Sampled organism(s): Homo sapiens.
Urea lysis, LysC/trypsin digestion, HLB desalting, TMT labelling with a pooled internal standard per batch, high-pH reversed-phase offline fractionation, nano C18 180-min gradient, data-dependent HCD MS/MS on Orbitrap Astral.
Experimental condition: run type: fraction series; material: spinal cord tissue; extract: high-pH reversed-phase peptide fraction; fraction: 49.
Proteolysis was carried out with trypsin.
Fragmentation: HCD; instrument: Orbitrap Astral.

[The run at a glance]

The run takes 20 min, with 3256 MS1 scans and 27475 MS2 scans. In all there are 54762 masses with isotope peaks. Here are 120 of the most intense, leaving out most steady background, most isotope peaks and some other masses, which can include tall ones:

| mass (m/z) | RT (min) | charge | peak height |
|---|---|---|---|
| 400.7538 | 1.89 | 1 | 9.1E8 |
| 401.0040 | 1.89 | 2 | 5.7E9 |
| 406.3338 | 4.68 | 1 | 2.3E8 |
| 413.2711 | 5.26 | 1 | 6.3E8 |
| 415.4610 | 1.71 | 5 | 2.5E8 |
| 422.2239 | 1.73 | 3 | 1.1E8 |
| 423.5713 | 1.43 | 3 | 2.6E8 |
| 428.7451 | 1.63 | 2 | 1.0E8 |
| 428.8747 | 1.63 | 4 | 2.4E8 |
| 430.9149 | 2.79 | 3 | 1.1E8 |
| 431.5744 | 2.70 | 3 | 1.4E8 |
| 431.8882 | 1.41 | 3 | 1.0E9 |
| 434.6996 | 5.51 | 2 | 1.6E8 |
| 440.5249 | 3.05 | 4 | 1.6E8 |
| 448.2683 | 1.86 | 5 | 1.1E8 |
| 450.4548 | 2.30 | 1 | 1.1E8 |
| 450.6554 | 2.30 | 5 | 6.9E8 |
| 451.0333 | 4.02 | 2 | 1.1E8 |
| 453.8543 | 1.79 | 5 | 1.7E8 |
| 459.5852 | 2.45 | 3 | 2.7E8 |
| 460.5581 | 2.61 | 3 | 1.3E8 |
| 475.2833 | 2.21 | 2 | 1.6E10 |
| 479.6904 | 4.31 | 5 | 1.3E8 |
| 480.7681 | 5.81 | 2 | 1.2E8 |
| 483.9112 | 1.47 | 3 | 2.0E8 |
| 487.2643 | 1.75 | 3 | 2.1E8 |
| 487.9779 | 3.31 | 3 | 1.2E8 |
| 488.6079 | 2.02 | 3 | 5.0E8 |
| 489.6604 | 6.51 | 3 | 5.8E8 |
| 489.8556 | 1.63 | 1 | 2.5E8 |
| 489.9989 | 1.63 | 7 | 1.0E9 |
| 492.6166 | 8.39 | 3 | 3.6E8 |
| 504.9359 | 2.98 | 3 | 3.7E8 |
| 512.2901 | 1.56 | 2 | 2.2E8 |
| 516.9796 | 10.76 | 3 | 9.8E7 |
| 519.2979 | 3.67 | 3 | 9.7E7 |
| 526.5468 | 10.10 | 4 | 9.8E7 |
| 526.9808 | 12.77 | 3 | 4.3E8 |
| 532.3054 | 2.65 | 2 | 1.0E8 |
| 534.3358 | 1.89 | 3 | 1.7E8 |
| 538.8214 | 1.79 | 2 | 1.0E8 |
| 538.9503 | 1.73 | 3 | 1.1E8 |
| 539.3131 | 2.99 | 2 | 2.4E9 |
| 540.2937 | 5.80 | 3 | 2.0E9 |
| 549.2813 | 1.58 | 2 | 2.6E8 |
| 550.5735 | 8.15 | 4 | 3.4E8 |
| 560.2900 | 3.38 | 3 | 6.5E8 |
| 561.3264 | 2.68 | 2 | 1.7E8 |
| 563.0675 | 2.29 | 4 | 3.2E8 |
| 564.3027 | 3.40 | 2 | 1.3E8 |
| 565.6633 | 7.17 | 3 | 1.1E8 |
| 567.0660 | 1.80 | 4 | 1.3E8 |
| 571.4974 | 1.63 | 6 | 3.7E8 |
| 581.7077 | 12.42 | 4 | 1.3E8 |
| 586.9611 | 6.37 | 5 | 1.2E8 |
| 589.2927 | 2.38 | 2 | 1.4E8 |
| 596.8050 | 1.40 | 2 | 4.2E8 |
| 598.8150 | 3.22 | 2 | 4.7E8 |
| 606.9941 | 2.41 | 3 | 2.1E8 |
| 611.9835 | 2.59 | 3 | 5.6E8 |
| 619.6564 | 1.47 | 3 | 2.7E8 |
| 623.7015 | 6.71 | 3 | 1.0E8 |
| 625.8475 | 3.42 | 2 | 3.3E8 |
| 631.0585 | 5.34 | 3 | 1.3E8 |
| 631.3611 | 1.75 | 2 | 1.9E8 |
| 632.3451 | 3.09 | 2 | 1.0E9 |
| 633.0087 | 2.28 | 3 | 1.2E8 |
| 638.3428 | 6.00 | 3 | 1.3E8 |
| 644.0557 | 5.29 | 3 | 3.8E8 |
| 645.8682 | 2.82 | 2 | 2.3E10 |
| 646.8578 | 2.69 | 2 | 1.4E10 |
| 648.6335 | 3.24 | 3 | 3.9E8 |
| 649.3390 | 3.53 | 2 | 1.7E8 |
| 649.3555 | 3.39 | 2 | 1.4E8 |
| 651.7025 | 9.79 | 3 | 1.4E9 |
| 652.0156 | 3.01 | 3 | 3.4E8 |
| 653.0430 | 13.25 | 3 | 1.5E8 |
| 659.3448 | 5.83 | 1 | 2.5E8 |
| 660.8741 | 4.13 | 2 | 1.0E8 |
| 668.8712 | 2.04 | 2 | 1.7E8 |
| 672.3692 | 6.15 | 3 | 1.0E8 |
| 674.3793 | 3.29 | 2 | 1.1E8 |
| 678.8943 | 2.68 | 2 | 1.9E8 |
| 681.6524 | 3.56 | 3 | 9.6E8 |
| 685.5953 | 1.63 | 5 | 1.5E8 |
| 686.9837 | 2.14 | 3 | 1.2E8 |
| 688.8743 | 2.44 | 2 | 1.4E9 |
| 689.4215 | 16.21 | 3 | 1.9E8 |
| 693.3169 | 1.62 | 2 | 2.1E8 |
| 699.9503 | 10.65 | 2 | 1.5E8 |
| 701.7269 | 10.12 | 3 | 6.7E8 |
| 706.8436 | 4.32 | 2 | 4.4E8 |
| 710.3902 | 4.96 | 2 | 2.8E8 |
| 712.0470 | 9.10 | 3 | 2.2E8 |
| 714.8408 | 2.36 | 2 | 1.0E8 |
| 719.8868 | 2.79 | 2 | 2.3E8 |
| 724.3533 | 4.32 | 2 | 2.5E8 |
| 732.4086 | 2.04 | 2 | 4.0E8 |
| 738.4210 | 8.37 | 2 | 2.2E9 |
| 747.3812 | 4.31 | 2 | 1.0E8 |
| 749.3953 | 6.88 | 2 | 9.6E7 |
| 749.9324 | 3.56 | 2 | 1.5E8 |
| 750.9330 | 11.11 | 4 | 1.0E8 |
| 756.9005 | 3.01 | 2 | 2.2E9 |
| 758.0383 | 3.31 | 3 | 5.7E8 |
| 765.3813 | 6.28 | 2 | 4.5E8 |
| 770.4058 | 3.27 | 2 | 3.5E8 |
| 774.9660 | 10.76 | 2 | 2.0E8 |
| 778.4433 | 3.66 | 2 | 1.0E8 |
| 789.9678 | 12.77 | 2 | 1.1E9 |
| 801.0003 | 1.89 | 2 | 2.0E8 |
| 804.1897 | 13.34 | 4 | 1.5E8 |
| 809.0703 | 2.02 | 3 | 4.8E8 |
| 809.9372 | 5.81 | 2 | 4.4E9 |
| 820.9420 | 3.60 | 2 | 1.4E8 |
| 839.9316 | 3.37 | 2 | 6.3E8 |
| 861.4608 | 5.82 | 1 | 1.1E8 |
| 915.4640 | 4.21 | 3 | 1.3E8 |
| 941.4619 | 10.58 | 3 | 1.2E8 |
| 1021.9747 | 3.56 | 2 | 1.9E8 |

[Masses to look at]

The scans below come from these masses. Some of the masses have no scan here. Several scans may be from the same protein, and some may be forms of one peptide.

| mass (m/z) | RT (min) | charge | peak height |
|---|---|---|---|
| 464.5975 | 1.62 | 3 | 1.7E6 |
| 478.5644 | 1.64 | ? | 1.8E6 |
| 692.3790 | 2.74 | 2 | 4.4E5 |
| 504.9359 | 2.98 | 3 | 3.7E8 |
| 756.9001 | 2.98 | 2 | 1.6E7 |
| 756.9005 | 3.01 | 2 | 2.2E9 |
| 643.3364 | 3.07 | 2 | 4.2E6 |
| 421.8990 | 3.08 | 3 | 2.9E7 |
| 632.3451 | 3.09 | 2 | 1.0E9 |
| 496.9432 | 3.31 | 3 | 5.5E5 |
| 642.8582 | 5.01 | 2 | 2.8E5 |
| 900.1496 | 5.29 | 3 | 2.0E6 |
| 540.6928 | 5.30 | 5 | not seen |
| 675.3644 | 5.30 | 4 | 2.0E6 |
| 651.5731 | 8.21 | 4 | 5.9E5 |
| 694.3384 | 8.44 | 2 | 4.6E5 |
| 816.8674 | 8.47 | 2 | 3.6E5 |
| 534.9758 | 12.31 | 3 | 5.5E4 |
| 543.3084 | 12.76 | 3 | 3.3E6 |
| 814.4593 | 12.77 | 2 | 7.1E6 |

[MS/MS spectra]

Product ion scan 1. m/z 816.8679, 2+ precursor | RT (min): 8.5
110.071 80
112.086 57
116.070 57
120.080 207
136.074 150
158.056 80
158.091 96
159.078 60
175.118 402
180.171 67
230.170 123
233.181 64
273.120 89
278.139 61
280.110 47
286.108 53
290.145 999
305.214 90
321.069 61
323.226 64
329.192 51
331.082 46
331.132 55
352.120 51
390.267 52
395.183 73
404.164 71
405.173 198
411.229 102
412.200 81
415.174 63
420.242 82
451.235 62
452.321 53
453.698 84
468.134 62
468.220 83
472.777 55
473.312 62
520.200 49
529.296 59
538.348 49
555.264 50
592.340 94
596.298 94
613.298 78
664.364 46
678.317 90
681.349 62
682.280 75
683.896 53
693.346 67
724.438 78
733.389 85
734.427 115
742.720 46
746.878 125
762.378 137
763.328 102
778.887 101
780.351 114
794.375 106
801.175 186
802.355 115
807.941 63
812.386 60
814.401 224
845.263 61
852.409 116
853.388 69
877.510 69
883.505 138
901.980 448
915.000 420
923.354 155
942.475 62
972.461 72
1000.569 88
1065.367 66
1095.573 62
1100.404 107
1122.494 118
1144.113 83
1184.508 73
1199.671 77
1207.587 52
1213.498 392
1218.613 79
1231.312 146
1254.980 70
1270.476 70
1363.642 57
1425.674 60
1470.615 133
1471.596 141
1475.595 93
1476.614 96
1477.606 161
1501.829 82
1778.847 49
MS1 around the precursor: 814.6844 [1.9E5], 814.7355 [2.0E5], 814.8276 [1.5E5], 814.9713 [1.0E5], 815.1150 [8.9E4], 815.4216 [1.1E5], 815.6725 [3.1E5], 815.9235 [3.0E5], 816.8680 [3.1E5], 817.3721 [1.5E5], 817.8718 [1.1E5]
Likeliest peptide: [+304.2071]-DLC[+57.0215]C[+57.0215]FLDDDR
Match confidence: 99%
Competing matches: none
Interpreted peaks: 175.118 = y1, 290.145 = y2, 405.173 = y3, 520.200 = y4, 780.351 = y6, 1100.404 = y8, 1213.498 = y9, 420.242 = b1, 693.346 = b3, 853.388 = b4, 158.091 = y1-NH3, 273.120 = y2-NH3, 763.328 = y6-NH3, 923.354 = y7-NH3, 468.134 = internal-C[+57.0215]C[+57.0215]F, 112.086 = immonium R-NH3, 120.080 = immonium F, 305.214 = intact tag

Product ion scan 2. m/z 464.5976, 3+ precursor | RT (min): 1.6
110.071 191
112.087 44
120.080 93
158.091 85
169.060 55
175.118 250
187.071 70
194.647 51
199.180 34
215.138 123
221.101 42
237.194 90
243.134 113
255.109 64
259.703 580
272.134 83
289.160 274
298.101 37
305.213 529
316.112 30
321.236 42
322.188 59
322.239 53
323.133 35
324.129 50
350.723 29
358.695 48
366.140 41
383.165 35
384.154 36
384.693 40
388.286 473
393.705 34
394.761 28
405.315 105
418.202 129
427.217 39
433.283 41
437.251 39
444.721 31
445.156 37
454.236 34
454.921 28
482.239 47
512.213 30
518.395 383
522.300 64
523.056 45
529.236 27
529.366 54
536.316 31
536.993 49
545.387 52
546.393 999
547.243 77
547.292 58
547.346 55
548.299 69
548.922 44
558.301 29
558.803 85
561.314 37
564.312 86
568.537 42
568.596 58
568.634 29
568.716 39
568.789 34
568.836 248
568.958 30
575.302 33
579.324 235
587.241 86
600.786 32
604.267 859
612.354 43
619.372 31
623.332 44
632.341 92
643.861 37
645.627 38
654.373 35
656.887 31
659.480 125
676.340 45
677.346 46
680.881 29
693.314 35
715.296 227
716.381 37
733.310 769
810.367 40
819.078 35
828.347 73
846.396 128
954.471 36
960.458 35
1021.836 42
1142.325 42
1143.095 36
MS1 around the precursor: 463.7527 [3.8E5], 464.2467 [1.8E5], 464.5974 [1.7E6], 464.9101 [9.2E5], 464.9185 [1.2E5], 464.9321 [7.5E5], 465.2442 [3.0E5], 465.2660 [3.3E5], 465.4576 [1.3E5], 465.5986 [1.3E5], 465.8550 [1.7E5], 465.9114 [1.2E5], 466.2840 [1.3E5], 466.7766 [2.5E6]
Likeliest peptide: K[+304.2071]LLEGEENR
Match confidence: 98%
Competing matches: none
Interpreted peaks: 175.118 = y1, 289.160 = y2, 418.202 = y3, 547.243 = y4, 604.267 = y5, 733.310 = y6, 846.396 = y7, 546.393 = b2, 659.480 = b3, 394.761 = b4^2, 158.091 = y1-NH3, 272.134 = y2-NH3, 529.236 = y4-H2O, 587.241 = y5-NH3, 715.296 = y6-H2O, 529.366 = b2-NH3, 321.236 = b3-H2O^2, 405.315 = a1, 518.395 = a2, 169.060 = internal-EG-H2O, 187.071 = internal-EG, 215.138 = internal-LE-CO, 243.134 = internal-LE, 298.101 = internal-EGE-H2O, 316.112 = internal-EGE, 445.156 = internal-EGEE, 112.087 = immonium R-NH3, 305.213 = intact tag

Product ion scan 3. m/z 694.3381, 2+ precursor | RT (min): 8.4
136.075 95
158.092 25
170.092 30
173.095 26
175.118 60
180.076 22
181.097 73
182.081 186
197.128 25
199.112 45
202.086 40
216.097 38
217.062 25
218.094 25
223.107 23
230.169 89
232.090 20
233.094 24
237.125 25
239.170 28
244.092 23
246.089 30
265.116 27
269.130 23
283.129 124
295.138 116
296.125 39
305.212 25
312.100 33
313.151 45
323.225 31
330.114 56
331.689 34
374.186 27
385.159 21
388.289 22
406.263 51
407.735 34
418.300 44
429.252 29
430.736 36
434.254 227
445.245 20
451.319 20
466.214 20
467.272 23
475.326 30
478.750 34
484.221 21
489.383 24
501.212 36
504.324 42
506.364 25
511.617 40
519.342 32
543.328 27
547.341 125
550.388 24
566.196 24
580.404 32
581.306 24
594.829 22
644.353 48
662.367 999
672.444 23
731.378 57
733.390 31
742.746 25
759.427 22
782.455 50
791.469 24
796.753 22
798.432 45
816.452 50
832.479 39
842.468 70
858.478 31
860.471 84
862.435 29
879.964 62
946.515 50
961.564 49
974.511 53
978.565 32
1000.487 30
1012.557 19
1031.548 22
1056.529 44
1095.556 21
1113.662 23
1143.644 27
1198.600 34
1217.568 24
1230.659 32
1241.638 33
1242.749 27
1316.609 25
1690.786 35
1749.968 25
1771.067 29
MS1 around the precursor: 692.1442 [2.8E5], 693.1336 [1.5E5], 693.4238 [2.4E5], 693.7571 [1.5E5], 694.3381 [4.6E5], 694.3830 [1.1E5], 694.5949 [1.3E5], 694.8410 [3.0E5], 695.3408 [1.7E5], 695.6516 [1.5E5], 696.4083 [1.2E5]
Likeliest peptide: [+304.2071]-ELDPTNMTY
Match confidence: 99%
Competing matches: none
Interpreted peaks: 182.081 = y1, 283.129 = y2, 434.254 = b1, 547.341 = b2, 662.367 = b3, 759.427 = b4, 860.471 = b5, 974.511 = b6, 265.116 = y2-H2O, 644.353 = b3-H2O, 406.263 = a1, 519.342 = a2, 832.479 = a5, 946.515 = a6, 216.097 = internal-TN, 218.094 = internal-NM-CO, 233.094 = internal-MT, 246.089 = internal-NM, 295.138 = internal-PTN-H2O, 313.151 = internal-PTN, 136.075 = immonium Y, 305.212 = intact tag

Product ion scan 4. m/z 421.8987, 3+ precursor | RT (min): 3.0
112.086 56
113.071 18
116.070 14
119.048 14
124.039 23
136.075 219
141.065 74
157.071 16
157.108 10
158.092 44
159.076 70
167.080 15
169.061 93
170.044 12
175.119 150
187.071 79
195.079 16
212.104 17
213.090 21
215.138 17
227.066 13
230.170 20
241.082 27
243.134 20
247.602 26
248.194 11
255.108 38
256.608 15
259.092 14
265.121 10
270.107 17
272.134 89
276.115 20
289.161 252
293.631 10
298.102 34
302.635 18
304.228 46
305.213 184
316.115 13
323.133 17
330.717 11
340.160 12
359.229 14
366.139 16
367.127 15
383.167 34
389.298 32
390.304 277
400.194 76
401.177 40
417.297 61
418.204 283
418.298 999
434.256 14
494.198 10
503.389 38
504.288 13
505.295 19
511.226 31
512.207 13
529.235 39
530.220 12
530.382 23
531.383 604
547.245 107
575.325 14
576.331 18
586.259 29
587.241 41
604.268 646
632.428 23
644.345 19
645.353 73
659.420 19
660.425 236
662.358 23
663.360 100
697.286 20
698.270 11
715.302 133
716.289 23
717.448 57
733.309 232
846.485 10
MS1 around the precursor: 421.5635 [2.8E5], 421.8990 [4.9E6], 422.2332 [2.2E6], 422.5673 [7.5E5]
Relative to scan 2, the neutral mass is about 128.10 Da lighter. Shared peaks include that scan's y1, y2, y3, y4, y5 and y6. Shifted by that mass: that scan's b2 to 418.298 (b1 here), b3 to 531.383 (b2 here).
Likeliest peptide: [+304.2071]-LLEGEENR
Match confidence: 99%
Competing matches: none
Interpreted peaks: 175.119 = y1, 289.161 = y2, 418.204 = y3, 547.245 = y4, 604.268 = y5, 302.635 = y5^2, 733.309 = y6, 418.298 = b1, 531.383 = b2, 660.425 = b3, 717.448 = b4, 846.485 = b5, 157.108 = y1-H2O, 158.092 = y1-NH3, 272.134 = y2-NH3, 400.194 = y3-H2O, 401.177 = y3-NH3, 529.235 = y4-H2O, 530.220 = y4-NH3, 265.121 = y4-H2O^2, 586.259 = y5-H2O, 587.241 = y5-NH3, 293.631 = y5-H2O^2, 715.302 = y6-H2O, 716.289 = y6-NH3, 390.304 = a1, 503.389 = a2, 632.428 = a3, 159.076 = internal-EG-CO, 169.061 = internal-EG-H2O, 187.071 = internal-EG, 215.138 = internal-LE-CO, 241.082 = internal-EE-H2O, 243.134 = internal-LE, 259.092 = internal-EE, 298.102 = internal-EGE-H2O, 316.115 = internal-EGE, 112.086 = immonium R-NH3, 305.213 = intact tag

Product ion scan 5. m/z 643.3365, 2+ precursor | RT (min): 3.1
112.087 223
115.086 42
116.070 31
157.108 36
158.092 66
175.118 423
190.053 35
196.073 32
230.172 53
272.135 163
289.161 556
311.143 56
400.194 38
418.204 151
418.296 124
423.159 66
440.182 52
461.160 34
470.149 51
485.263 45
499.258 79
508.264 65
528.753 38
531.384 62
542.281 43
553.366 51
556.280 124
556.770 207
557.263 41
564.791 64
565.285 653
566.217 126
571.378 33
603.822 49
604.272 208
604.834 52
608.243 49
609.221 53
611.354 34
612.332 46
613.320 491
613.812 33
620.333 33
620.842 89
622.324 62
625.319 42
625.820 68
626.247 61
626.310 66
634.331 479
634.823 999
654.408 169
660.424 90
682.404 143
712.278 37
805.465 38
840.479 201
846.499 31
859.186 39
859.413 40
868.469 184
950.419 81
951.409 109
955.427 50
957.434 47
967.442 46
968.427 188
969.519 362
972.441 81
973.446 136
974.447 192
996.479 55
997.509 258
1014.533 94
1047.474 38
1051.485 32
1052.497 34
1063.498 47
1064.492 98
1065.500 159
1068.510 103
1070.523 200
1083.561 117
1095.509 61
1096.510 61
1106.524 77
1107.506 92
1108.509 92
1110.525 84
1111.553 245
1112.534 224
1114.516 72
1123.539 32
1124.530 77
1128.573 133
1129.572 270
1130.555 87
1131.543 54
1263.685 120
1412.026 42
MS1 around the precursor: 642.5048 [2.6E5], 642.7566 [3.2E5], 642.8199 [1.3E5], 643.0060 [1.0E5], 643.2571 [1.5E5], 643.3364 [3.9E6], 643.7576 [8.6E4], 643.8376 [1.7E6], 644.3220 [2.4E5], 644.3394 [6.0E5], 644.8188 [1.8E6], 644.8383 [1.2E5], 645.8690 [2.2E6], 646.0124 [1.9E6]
Relative to scan 4, this peptide measures about 21.98 Da heavier. Shared peaks include scan 4's b1, b2, y1, y2, y3 and y5. Shifted by that mass: scan 4's b3 to 682.404, b5 to 868.469.
Likeliest peptide: [+304.2071]-LLEGEENR with a sodium ion in place of a proton (+21.982 Da) (unlocalised)
Match confidence: 90%
Competing matches: none
Interpreted peaks: 175.118 = y1, 289.161 = y2, 418.204 = y3, 604.272 = y5, 418.296 = b1, 531.384 = b2, 682.404 = b3, 868.469 = b5, 997.509 = b6, 1111.553 = b7, 157.108 = y1-H2O, 158.092 = y1-NH3, 272.135 = y2-NH3, 400.194 = y3-H2O, 654.408 = a3, 840.479 = a5, 969.519 = a6, 1083.561 = a7, 634.331 = precursor-H2O^2, 634.823 = precursor-NH3^2, 112.087 = immonium R-NH3

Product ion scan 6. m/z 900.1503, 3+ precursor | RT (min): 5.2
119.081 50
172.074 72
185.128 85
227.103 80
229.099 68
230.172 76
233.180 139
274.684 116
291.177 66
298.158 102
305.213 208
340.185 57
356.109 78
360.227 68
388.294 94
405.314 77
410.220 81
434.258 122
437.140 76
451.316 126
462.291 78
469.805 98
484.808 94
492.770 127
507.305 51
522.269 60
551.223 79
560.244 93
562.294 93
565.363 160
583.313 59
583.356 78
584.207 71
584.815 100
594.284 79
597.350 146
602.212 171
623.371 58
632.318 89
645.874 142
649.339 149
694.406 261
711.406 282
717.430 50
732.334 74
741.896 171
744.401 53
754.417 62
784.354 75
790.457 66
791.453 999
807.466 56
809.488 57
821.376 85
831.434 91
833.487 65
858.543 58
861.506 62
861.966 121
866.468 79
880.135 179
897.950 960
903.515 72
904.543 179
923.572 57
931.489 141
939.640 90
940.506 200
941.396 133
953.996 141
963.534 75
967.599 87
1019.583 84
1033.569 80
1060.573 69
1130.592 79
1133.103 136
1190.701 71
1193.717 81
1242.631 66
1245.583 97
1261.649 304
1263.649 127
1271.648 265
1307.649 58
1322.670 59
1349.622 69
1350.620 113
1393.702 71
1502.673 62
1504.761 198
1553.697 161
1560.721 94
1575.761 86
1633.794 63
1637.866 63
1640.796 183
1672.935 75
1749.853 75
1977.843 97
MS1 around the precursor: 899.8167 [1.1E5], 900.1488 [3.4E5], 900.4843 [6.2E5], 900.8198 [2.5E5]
Likeliest peptide: [+304.2071]-ETK[+304.2071]PEPMEEDLPENK[+304.2071]
Match confidence: 99%
Competing matches: none
Interpreted peaks: 451.316 = y1, 565.363 = y2, 694.406 = y3, 791.453 = y4, 904.543 = y5, 1019.583 = y6, 1133.103 = y14^2, 434.258 = b1, 967.599 = b3, 1193.717 = b5, 597.350 = b5^2, 645.874 = b6^2, 711.406 = b7^2, 897.950 = b10^2, 1130.592 = y7-H2O, 831.434 = b9-H2O^2, 507.305 = a2, 340.185 = internal-LPE, 602.212 = internal-PMEED, 305.213 = intact tag

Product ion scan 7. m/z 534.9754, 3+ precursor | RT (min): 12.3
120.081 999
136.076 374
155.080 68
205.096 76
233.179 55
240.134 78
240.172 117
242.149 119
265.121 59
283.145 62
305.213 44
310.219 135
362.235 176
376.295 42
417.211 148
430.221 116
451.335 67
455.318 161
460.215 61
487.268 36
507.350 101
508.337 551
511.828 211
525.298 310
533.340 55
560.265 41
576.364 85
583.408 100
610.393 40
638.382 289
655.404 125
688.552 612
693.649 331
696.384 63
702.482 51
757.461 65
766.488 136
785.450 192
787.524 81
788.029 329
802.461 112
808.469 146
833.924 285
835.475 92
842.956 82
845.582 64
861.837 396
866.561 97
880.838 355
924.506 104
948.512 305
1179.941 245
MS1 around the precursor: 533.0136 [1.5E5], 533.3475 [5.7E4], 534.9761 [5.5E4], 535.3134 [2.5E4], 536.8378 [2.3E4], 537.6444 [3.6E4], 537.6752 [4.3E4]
Likeliest peptide: [+304.2071]-GYLFYFGK[+304.2071]
Match confidence: 99%
Competing matches: none
Interpreted peaks: 508.337 = y2, 655.404 = y3, 362.235 = b1, 525.298 = b2, 638.382 = b3, 785.450 = b4, 948.512 = b5, 120.081 = immonium F, 136.076 = immonium Y, 305.213 = intact tag

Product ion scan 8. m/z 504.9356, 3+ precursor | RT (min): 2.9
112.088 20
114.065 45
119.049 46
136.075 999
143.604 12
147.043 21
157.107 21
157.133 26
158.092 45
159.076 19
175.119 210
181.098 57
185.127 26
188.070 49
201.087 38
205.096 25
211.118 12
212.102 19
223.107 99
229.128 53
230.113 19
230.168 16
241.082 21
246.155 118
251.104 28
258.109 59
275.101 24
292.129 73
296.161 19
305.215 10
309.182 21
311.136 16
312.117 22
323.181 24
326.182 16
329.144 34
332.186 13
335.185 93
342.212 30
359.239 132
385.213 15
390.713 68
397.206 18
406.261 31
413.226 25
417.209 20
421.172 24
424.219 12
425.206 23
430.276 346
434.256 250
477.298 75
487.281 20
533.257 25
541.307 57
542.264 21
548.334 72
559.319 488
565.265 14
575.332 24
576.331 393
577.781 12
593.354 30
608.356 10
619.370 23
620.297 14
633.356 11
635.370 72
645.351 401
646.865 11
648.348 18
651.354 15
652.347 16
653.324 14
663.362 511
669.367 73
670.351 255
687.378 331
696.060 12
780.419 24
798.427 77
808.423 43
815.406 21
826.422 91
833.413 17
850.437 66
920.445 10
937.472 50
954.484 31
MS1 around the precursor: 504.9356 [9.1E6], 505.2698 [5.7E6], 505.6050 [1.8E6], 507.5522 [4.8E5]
Likeliest peptide: [+304.2071]-EAASYQEALAR
Match confidence: 99%
Competing matches: none
Interpreted peaks: 175.119 = y1, 246.155 = y2, 359.239 = y3, 430.276 = y4, 559.319 = y5, 687.378 = y6, 850.437 = y7, 937.472 = y8, 434.256 = b1, 576.331 = b3, 663.362 = b4, 826.422 = b5, 954.484 = b6, 157.107 = y1-H2O, 158.092 = y1-NH3, 229.128 = y2-NH3, 342.212 = y3-NH3, 541.307 = y5-H2O, 669.367 = y6-H2O, 670.351 = y6-NH3, 335.185 = y6-H2O^2, 833.413 = y7-NH3, 417.209 = y7-NH3^2, 920.445 = y8-NH3, 487.281 = b2-H2O, 645.351 = b4-H2O, 406.261 = a1, 477.298 = a2, 548.334 = a3, 635.370 = a4, 798.427 = a5, 157.133 = internal-AL-CO, 159.076 = internal-AS, 185.127 = internal-AL, 201.087 = internal-EA, 212.102 = internal-AAS-H2O, 223.107 = internal-SY-CO, 230.113 = internal-AAS, 251.104 = internal-SY, 258.109 = internal-QE, 292.129 = internal-YQ, 311.136 = internal-QEA-H2O, 329.144 = internal-QEA, 421.172 = internal-YQE, 112.088 = immonium R-NH3, 136.075 = immonium Y, 305.215 = intact tag

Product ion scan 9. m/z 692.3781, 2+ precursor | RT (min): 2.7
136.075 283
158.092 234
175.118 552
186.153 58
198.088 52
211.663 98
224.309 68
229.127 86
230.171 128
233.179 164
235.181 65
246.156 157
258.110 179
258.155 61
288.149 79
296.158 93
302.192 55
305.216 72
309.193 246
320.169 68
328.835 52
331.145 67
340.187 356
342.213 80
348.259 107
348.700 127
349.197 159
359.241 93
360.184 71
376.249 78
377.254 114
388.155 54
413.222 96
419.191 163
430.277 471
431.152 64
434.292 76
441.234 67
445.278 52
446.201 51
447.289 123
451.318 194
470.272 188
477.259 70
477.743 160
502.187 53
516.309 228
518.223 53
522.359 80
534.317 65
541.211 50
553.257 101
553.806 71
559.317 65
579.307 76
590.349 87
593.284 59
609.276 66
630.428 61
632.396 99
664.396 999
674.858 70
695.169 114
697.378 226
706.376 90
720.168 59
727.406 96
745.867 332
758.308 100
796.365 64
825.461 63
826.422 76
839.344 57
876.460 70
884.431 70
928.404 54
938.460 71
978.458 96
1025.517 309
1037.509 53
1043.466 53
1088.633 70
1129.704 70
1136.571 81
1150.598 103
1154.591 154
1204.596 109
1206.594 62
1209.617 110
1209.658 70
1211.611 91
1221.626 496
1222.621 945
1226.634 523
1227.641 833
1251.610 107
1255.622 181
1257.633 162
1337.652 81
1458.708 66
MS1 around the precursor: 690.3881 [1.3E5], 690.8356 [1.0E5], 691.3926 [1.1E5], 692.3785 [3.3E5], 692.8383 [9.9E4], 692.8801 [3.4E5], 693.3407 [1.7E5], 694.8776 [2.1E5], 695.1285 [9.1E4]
Relative to scan 8, the neutral mass is about 129.04 Da lighter. Shared peaks include scan 8's y1, y2, y3, y4 and y5. Moved by the same mass: that scan's b3 to 447.289 (b2 here), b4 to 534.317 (b3 here), b5 to 697.378 (b4 here).
Likeliest peptide: [+304.2071]-AASYQEALAR
Match confidence: 99%
Competing matches: none
Interpreted peaks: 175.118 = y1, 246.156 = y2, 359.241 = y3, 430.277 = y4, 559.317 = y5, 376.249 = b1, 447.289 = b2, 534.317 = b3, 697.378 = b4, 1025.517 = b7, 1209.658 = b9, 158.092 = y1-NH3, 229.127 = y2-NH3, 342.213 = y3-NH3, 516.309 = b3-H2O, 348.259 = a1, 136.075 = immonium Y, 305.216 = intact tag

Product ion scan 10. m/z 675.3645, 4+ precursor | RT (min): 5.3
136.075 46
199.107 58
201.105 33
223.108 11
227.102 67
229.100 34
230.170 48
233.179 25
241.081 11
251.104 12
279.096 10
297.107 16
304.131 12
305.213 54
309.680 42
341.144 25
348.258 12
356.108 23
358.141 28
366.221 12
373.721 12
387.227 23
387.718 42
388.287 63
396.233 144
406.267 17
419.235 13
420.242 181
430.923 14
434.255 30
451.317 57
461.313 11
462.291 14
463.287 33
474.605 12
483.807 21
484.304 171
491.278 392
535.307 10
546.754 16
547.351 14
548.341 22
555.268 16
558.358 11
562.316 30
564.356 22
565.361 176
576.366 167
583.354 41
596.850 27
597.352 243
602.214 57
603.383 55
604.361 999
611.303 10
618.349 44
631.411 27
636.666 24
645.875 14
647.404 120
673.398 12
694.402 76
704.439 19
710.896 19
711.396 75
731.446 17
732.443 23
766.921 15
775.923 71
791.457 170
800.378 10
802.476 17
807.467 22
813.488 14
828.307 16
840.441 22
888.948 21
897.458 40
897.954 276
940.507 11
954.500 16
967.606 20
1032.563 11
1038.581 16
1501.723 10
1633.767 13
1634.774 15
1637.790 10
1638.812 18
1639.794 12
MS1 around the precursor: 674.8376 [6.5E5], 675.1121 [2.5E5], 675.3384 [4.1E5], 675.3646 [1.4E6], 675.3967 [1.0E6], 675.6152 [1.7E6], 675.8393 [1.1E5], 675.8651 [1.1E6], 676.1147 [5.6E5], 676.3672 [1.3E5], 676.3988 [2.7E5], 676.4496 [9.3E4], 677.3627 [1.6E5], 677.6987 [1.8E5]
Same neutral mass as scan 6, at another charge and at about the same time. Shared peaks include that scan's b5^2, b6^2, b7^2, b10^2, y1, y2, y3 and y4.
Likeliest peptide: [+304.2071]-ETK[+304.2071]PEPMEEDLPENK[+304.2071]
Match confidence: 99%
Competing matches: none
Interpreted peaks: 451.317 = y1, 565.361 = y2, 694.402 = y3, 791.457 = y4, 396.233 = y4^2, 1634.774 = y11, 434.255 = b1, 535.307 = b2, 967.606 = b3, 484.304 = b3^2, 597.352 = b5^2, 645.875 = b6^2, 711.396 = b7^2, 775.923 = b8^2, 840.441 = b9^2, 897.954 = b10^2, 954.500 = b11^2, 547.351 = y2-H2O, 548.341 = y2-NH3, 387.227 = y4-H2O^2, 387.718 = y4-NH3^2, 766.921 = b8-H2O^2, 888.948 = b10-H2O^2, 341.144 = internal-PEN, 358.141 = internal-EPM, 602.214 = internal-PMEED, 631.411 = internal-TK[+304.2071]P, 305.213 = intact tag

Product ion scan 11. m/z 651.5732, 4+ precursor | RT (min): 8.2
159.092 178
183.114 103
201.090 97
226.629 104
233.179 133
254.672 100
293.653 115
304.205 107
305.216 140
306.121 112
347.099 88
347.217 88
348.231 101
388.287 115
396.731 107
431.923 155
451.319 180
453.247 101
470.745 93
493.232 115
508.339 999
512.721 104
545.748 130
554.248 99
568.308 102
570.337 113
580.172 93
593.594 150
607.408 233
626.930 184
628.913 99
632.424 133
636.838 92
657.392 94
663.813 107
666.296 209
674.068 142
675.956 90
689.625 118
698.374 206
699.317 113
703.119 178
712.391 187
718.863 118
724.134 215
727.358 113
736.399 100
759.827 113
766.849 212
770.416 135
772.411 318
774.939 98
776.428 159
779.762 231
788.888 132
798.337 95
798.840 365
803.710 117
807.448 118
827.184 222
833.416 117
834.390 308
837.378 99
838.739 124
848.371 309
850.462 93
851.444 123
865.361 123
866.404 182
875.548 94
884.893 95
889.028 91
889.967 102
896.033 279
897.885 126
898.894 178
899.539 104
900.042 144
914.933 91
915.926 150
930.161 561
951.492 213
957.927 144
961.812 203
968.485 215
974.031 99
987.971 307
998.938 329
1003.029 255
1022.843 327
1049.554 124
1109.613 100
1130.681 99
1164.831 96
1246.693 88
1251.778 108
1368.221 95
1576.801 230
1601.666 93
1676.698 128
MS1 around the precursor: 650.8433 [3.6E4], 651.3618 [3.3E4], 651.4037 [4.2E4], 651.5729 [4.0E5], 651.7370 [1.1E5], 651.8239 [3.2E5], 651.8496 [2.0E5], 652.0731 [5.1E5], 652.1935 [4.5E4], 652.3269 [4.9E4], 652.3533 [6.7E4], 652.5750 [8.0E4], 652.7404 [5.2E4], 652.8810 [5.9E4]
Likeliest peptide: [+304.2071]-M[+15.9949]TDSFTEQADQVTAEVGK[+304.2071] and a sodium ion in place of a proton (+21.982 Da), position not fixed by the fragments
Match confidence: 40%
Competing matches: none
Interpreted peaks: 451.319 = y1, 508.339 = y2, 254.672 = y2^2, 607.408 = y3, 304.205 = y3^2, 636.838 = y9^2, 736.399 = y11^2, 851.444 = y13^2, 968.485 = y15^2, 305.216 = intact tag

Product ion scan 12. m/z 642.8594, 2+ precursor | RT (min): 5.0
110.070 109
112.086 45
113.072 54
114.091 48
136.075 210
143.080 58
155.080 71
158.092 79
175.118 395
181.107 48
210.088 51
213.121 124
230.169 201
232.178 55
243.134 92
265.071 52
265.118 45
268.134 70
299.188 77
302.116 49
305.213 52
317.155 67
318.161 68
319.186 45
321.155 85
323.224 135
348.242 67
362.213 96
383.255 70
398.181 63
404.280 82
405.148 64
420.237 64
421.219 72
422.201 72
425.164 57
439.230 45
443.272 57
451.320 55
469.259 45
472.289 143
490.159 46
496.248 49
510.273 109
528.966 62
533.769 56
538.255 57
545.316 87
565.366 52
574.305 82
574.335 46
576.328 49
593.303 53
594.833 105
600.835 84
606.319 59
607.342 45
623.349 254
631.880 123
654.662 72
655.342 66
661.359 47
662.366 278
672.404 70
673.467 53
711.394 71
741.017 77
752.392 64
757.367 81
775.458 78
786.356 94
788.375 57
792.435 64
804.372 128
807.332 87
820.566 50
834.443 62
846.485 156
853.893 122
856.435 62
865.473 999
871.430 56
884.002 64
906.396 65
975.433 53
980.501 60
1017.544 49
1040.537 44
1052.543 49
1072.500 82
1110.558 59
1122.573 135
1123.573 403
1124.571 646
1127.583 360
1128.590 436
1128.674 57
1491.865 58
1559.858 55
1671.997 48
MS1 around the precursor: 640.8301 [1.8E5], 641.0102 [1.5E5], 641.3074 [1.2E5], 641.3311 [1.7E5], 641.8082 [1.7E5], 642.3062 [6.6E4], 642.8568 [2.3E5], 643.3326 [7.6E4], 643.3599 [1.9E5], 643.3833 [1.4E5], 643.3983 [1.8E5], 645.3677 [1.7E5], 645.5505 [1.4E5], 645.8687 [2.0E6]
Likeliest peptide: [+304.2071]-DIEIATYR
Match confidence: 70%
Competing matches: [+304.2071]-DLEIATYR [25%]
Interpreted peaks for the first candidate: 175.118 = y1, 439.230 = y3, 623.349 = y5, 752.392 = y6, 865.473 = y7, 420.237 = b1, 662.366 = b3, 775.458 = b4, 846.485 = b5, 158.092 = y1-NH3, 321.155 = y2-NH3, 421.219 = y3-H2O, 422.201 = y3-NH3, 606.319 = y5-NH3, 112.086 = immonium R-NH3, 136.075 = immonium Y, 305.213 = intact tag

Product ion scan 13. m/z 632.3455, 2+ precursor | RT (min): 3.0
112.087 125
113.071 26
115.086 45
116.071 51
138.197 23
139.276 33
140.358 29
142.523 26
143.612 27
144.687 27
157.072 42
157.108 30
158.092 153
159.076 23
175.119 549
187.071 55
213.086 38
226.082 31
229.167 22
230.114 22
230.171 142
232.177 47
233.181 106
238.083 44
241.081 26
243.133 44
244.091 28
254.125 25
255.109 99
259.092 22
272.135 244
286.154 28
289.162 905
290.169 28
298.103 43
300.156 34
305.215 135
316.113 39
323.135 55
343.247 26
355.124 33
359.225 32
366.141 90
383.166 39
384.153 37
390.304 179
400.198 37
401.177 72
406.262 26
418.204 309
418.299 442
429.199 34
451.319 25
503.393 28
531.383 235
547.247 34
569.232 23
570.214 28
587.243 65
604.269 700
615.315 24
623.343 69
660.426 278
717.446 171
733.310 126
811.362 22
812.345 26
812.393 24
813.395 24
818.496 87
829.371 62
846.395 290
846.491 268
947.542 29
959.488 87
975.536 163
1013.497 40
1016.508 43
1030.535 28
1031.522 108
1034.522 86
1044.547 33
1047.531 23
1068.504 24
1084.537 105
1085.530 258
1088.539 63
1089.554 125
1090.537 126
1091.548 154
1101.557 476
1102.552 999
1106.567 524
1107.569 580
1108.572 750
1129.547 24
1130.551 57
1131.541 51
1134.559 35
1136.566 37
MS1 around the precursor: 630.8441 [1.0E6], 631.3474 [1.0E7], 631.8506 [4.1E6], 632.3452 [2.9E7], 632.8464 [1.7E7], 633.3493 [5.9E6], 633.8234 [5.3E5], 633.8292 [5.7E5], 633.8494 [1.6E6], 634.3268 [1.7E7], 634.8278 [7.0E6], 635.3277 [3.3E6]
The same neutral mass as scan 4, in a different charge state and at about the same time. The peaks in common include scan 4's b4, b5, y1, y2, y3, y4, y5 and y6.
Likeliest peptide: [+304.2071]-LLEGEENR
Match confidence: 99%
Competing matches: none
Interpreted peaks: 175.119 = y1, 289.162 = y2, 418.204 = y3, 547.247 = y4, 604.269 = y5, 733.310 = y6, 846.395 = y7, 418.299 = b1, 531.383 = b2, 660.426 = b3, 717.446 = b4, 846.491 = b5, 975.536 = b6, 157.108 = y1-H2O, 158.092 = y1-NH3, 272.135 = y2-NH3, 400.198 = y3-H2O, 401.177 = y3-NH3, 587.243 = y5-NH3, 829.371 = y7-NH3, 390.304 = a1, 503.393 = a2, 818.496 = a5, 947.542 = a6, 623.343 = precursor-H2O^2, 159.076 = internal-EG-CO, 187.071 = internal-EG, 226.082 = internal-EN-H2O, 241.081 = internal-EE-H2O, 243.133 = internal-LE, 244.091 = internal-EN, 259.092 = internal-EE, 298.103 = internal-EGE-H2O, 300.156 = internal-LEG, 316.113 = internal-EGE, 429.199 = internal-LEGE, 112.087 = immonium R-NH3, 305.215 = intact tag

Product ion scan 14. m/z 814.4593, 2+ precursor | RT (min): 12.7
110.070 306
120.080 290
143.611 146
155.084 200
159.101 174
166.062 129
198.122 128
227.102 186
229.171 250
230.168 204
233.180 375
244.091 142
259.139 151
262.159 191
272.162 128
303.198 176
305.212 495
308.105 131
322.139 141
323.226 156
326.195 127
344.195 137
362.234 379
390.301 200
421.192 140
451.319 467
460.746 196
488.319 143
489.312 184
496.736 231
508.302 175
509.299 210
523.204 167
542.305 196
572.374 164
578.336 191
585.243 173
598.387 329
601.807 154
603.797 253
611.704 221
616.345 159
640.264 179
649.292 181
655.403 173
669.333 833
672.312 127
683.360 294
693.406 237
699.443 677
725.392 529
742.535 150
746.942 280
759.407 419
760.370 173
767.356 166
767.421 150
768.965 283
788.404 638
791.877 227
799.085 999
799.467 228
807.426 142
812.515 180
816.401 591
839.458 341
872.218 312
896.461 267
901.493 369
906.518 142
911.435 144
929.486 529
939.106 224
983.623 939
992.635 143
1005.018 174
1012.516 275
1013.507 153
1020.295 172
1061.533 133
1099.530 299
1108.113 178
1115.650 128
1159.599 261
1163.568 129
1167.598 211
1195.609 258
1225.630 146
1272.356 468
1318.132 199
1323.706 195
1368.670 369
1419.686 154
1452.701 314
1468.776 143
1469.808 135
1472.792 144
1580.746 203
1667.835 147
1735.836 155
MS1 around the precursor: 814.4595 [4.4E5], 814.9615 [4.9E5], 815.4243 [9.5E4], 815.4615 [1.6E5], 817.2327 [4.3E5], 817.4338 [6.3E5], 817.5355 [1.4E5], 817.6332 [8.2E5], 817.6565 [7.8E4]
Likeliest peptide: [+304.2071]-GFC[+57.0215]FITFK[+304.2071]
Match confidence: 99%
Competing matches: none
Interpreted peaks: 451.319 = y1, 598.387 = y2, 812.515 = y4, 362.234 = b1, 509.299 = b2, 669.333 = b3, 816.401 = b4, 929.486 = b5, 1012.516 = b6-H2O, 1159.599 = b7-H2O, 788.404 = a4, 901.493 = a5, 421.192 = internal-C[+57.0215]FI, 120.080 = immonium F, 305.212 = intact tag

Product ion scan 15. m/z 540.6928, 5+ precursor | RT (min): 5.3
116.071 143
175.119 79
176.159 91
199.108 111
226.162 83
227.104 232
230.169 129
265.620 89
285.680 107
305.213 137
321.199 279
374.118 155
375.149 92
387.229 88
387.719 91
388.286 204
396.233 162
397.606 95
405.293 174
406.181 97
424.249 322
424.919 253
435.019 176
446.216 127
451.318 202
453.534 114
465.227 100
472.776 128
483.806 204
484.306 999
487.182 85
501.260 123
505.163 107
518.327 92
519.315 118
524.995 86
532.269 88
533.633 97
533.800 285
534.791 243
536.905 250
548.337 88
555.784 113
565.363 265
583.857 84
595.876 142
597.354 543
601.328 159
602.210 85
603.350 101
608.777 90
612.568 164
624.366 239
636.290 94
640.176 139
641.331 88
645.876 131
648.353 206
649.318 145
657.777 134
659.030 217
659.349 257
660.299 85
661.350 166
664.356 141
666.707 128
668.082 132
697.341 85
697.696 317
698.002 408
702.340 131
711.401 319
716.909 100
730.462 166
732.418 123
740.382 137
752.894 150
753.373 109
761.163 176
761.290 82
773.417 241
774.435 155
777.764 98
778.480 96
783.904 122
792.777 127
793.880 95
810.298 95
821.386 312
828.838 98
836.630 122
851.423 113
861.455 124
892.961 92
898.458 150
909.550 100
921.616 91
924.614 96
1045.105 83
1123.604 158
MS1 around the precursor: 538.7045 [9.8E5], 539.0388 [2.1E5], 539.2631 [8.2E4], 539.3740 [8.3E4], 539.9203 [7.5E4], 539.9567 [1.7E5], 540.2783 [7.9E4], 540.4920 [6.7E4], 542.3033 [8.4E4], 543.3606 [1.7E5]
Likeliest peptide: [+304.2071]-ETK[+304.2071]PEPMEEDLPENK[+304.2071] at M+1
Match confidence: 99%
Competing matches: none
Interpreted peaks: 451.318 = y1, 226.162 = y1^2, 565.363 = y2, 396.233 = y4^2, 753.373 = y10^2, 484.306 = b3^2, 597.354 = b5^2, 645.876 = b6^2, 711.401 = b7^2, 548.337 = y2-NH3, 774.435 = y4-NH3, 387.229 = y4-H2O^2, 387.719 = y4-NH3^2, 374.118 = internal-EED, 487.182 = internal-EPME, 602.210 = internal-PMEED, 305.213 = intact tag

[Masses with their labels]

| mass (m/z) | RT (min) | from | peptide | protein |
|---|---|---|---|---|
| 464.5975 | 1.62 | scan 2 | K[+304.2071]LLEGEENR | GFAP |
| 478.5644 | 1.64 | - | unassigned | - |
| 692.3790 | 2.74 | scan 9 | [+304.2071]-AASYQEALAR | GFAP |
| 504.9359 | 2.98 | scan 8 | [+304.2071]-EAASYQEALAR | GFAP |
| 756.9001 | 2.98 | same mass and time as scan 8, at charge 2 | [+304.2071]-EAASYQEALAR | GFAP |
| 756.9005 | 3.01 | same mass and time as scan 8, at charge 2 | [+304.2071]-EAASYQEALAR | GFAP |
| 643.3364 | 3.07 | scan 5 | [+304.2071]-LLEGEENR plus a sodium ion in place of a proton (+21.982 Da), site not determined | GFAP |
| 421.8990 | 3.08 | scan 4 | [+304.2071]-LLEGEENR | GFAP |
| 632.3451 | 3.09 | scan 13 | [+304.2071]-LLEGEENR | GFAP |
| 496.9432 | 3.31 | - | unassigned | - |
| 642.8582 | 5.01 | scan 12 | [+304.2071]-DIEIATYR (I or L uncertain) | GFAP (or a close relative) |
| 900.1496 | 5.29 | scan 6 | [+304.2071]-ETK[+304.2071]PEPMEEDLPENK[+304.2071] | STIP1 |
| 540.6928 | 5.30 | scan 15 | [+304.2071]-ETK[+304.2071]PEPMEEDLPENK[+304.2071] at M+1 | STIP1 |
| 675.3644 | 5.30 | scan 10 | [+304.2071]-ETK[+304.2071]PEPMEEDLPENK[+304.2071] | STIP1 |
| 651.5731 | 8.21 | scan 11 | [+304.2071]-M[+15.9949]TDSFTEQADQVTAEVGK[+304.2071] with a sodium ion in place of a proton (+21.982 Da); the site is not settled (only a guess) | QDPR, if the peptide is right |
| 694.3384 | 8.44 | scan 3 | [+304.2071]-ELDPTNMTY | STIP1 |
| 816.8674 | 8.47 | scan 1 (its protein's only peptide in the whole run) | [+304.2071]-DLC[+57.0215]C[+57.0215]FLDDDR | CCDC85A (rests on one peptide) |
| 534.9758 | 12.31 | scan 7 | [+304.2071]-GYLFYFGK[+304.2071] | LIFR |
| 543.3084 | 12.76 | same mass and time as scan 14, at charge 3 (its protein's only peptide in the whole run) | [+304.2071]-GFC[+57.0215]FITFK[+304.2071] | HNRNPD (rests on one peptide) |
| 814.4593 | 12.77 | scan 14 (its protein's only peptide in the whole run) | [+304.2071]-GFC[+57.0215]FITFK[+304.2071] | HNRNPD (rests on one peptide) |

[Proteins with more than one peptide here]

- Scans 2, 4, 5, 8, 9, 12 and 13: 5 peptides of Glial fibrillary acidic protein (GFAP, P14136). These scans cover residues 320-330 and 360-376 of its 432 residues. 1 of the peptides could also come from a close relative.
- Scans 3, 6, 10 and 15: 2 peptides of Stress-induced-phosphoprotein 1 (STIP1, P31948). These scans cover residues 208-222 and 253-261 of its 543 residues.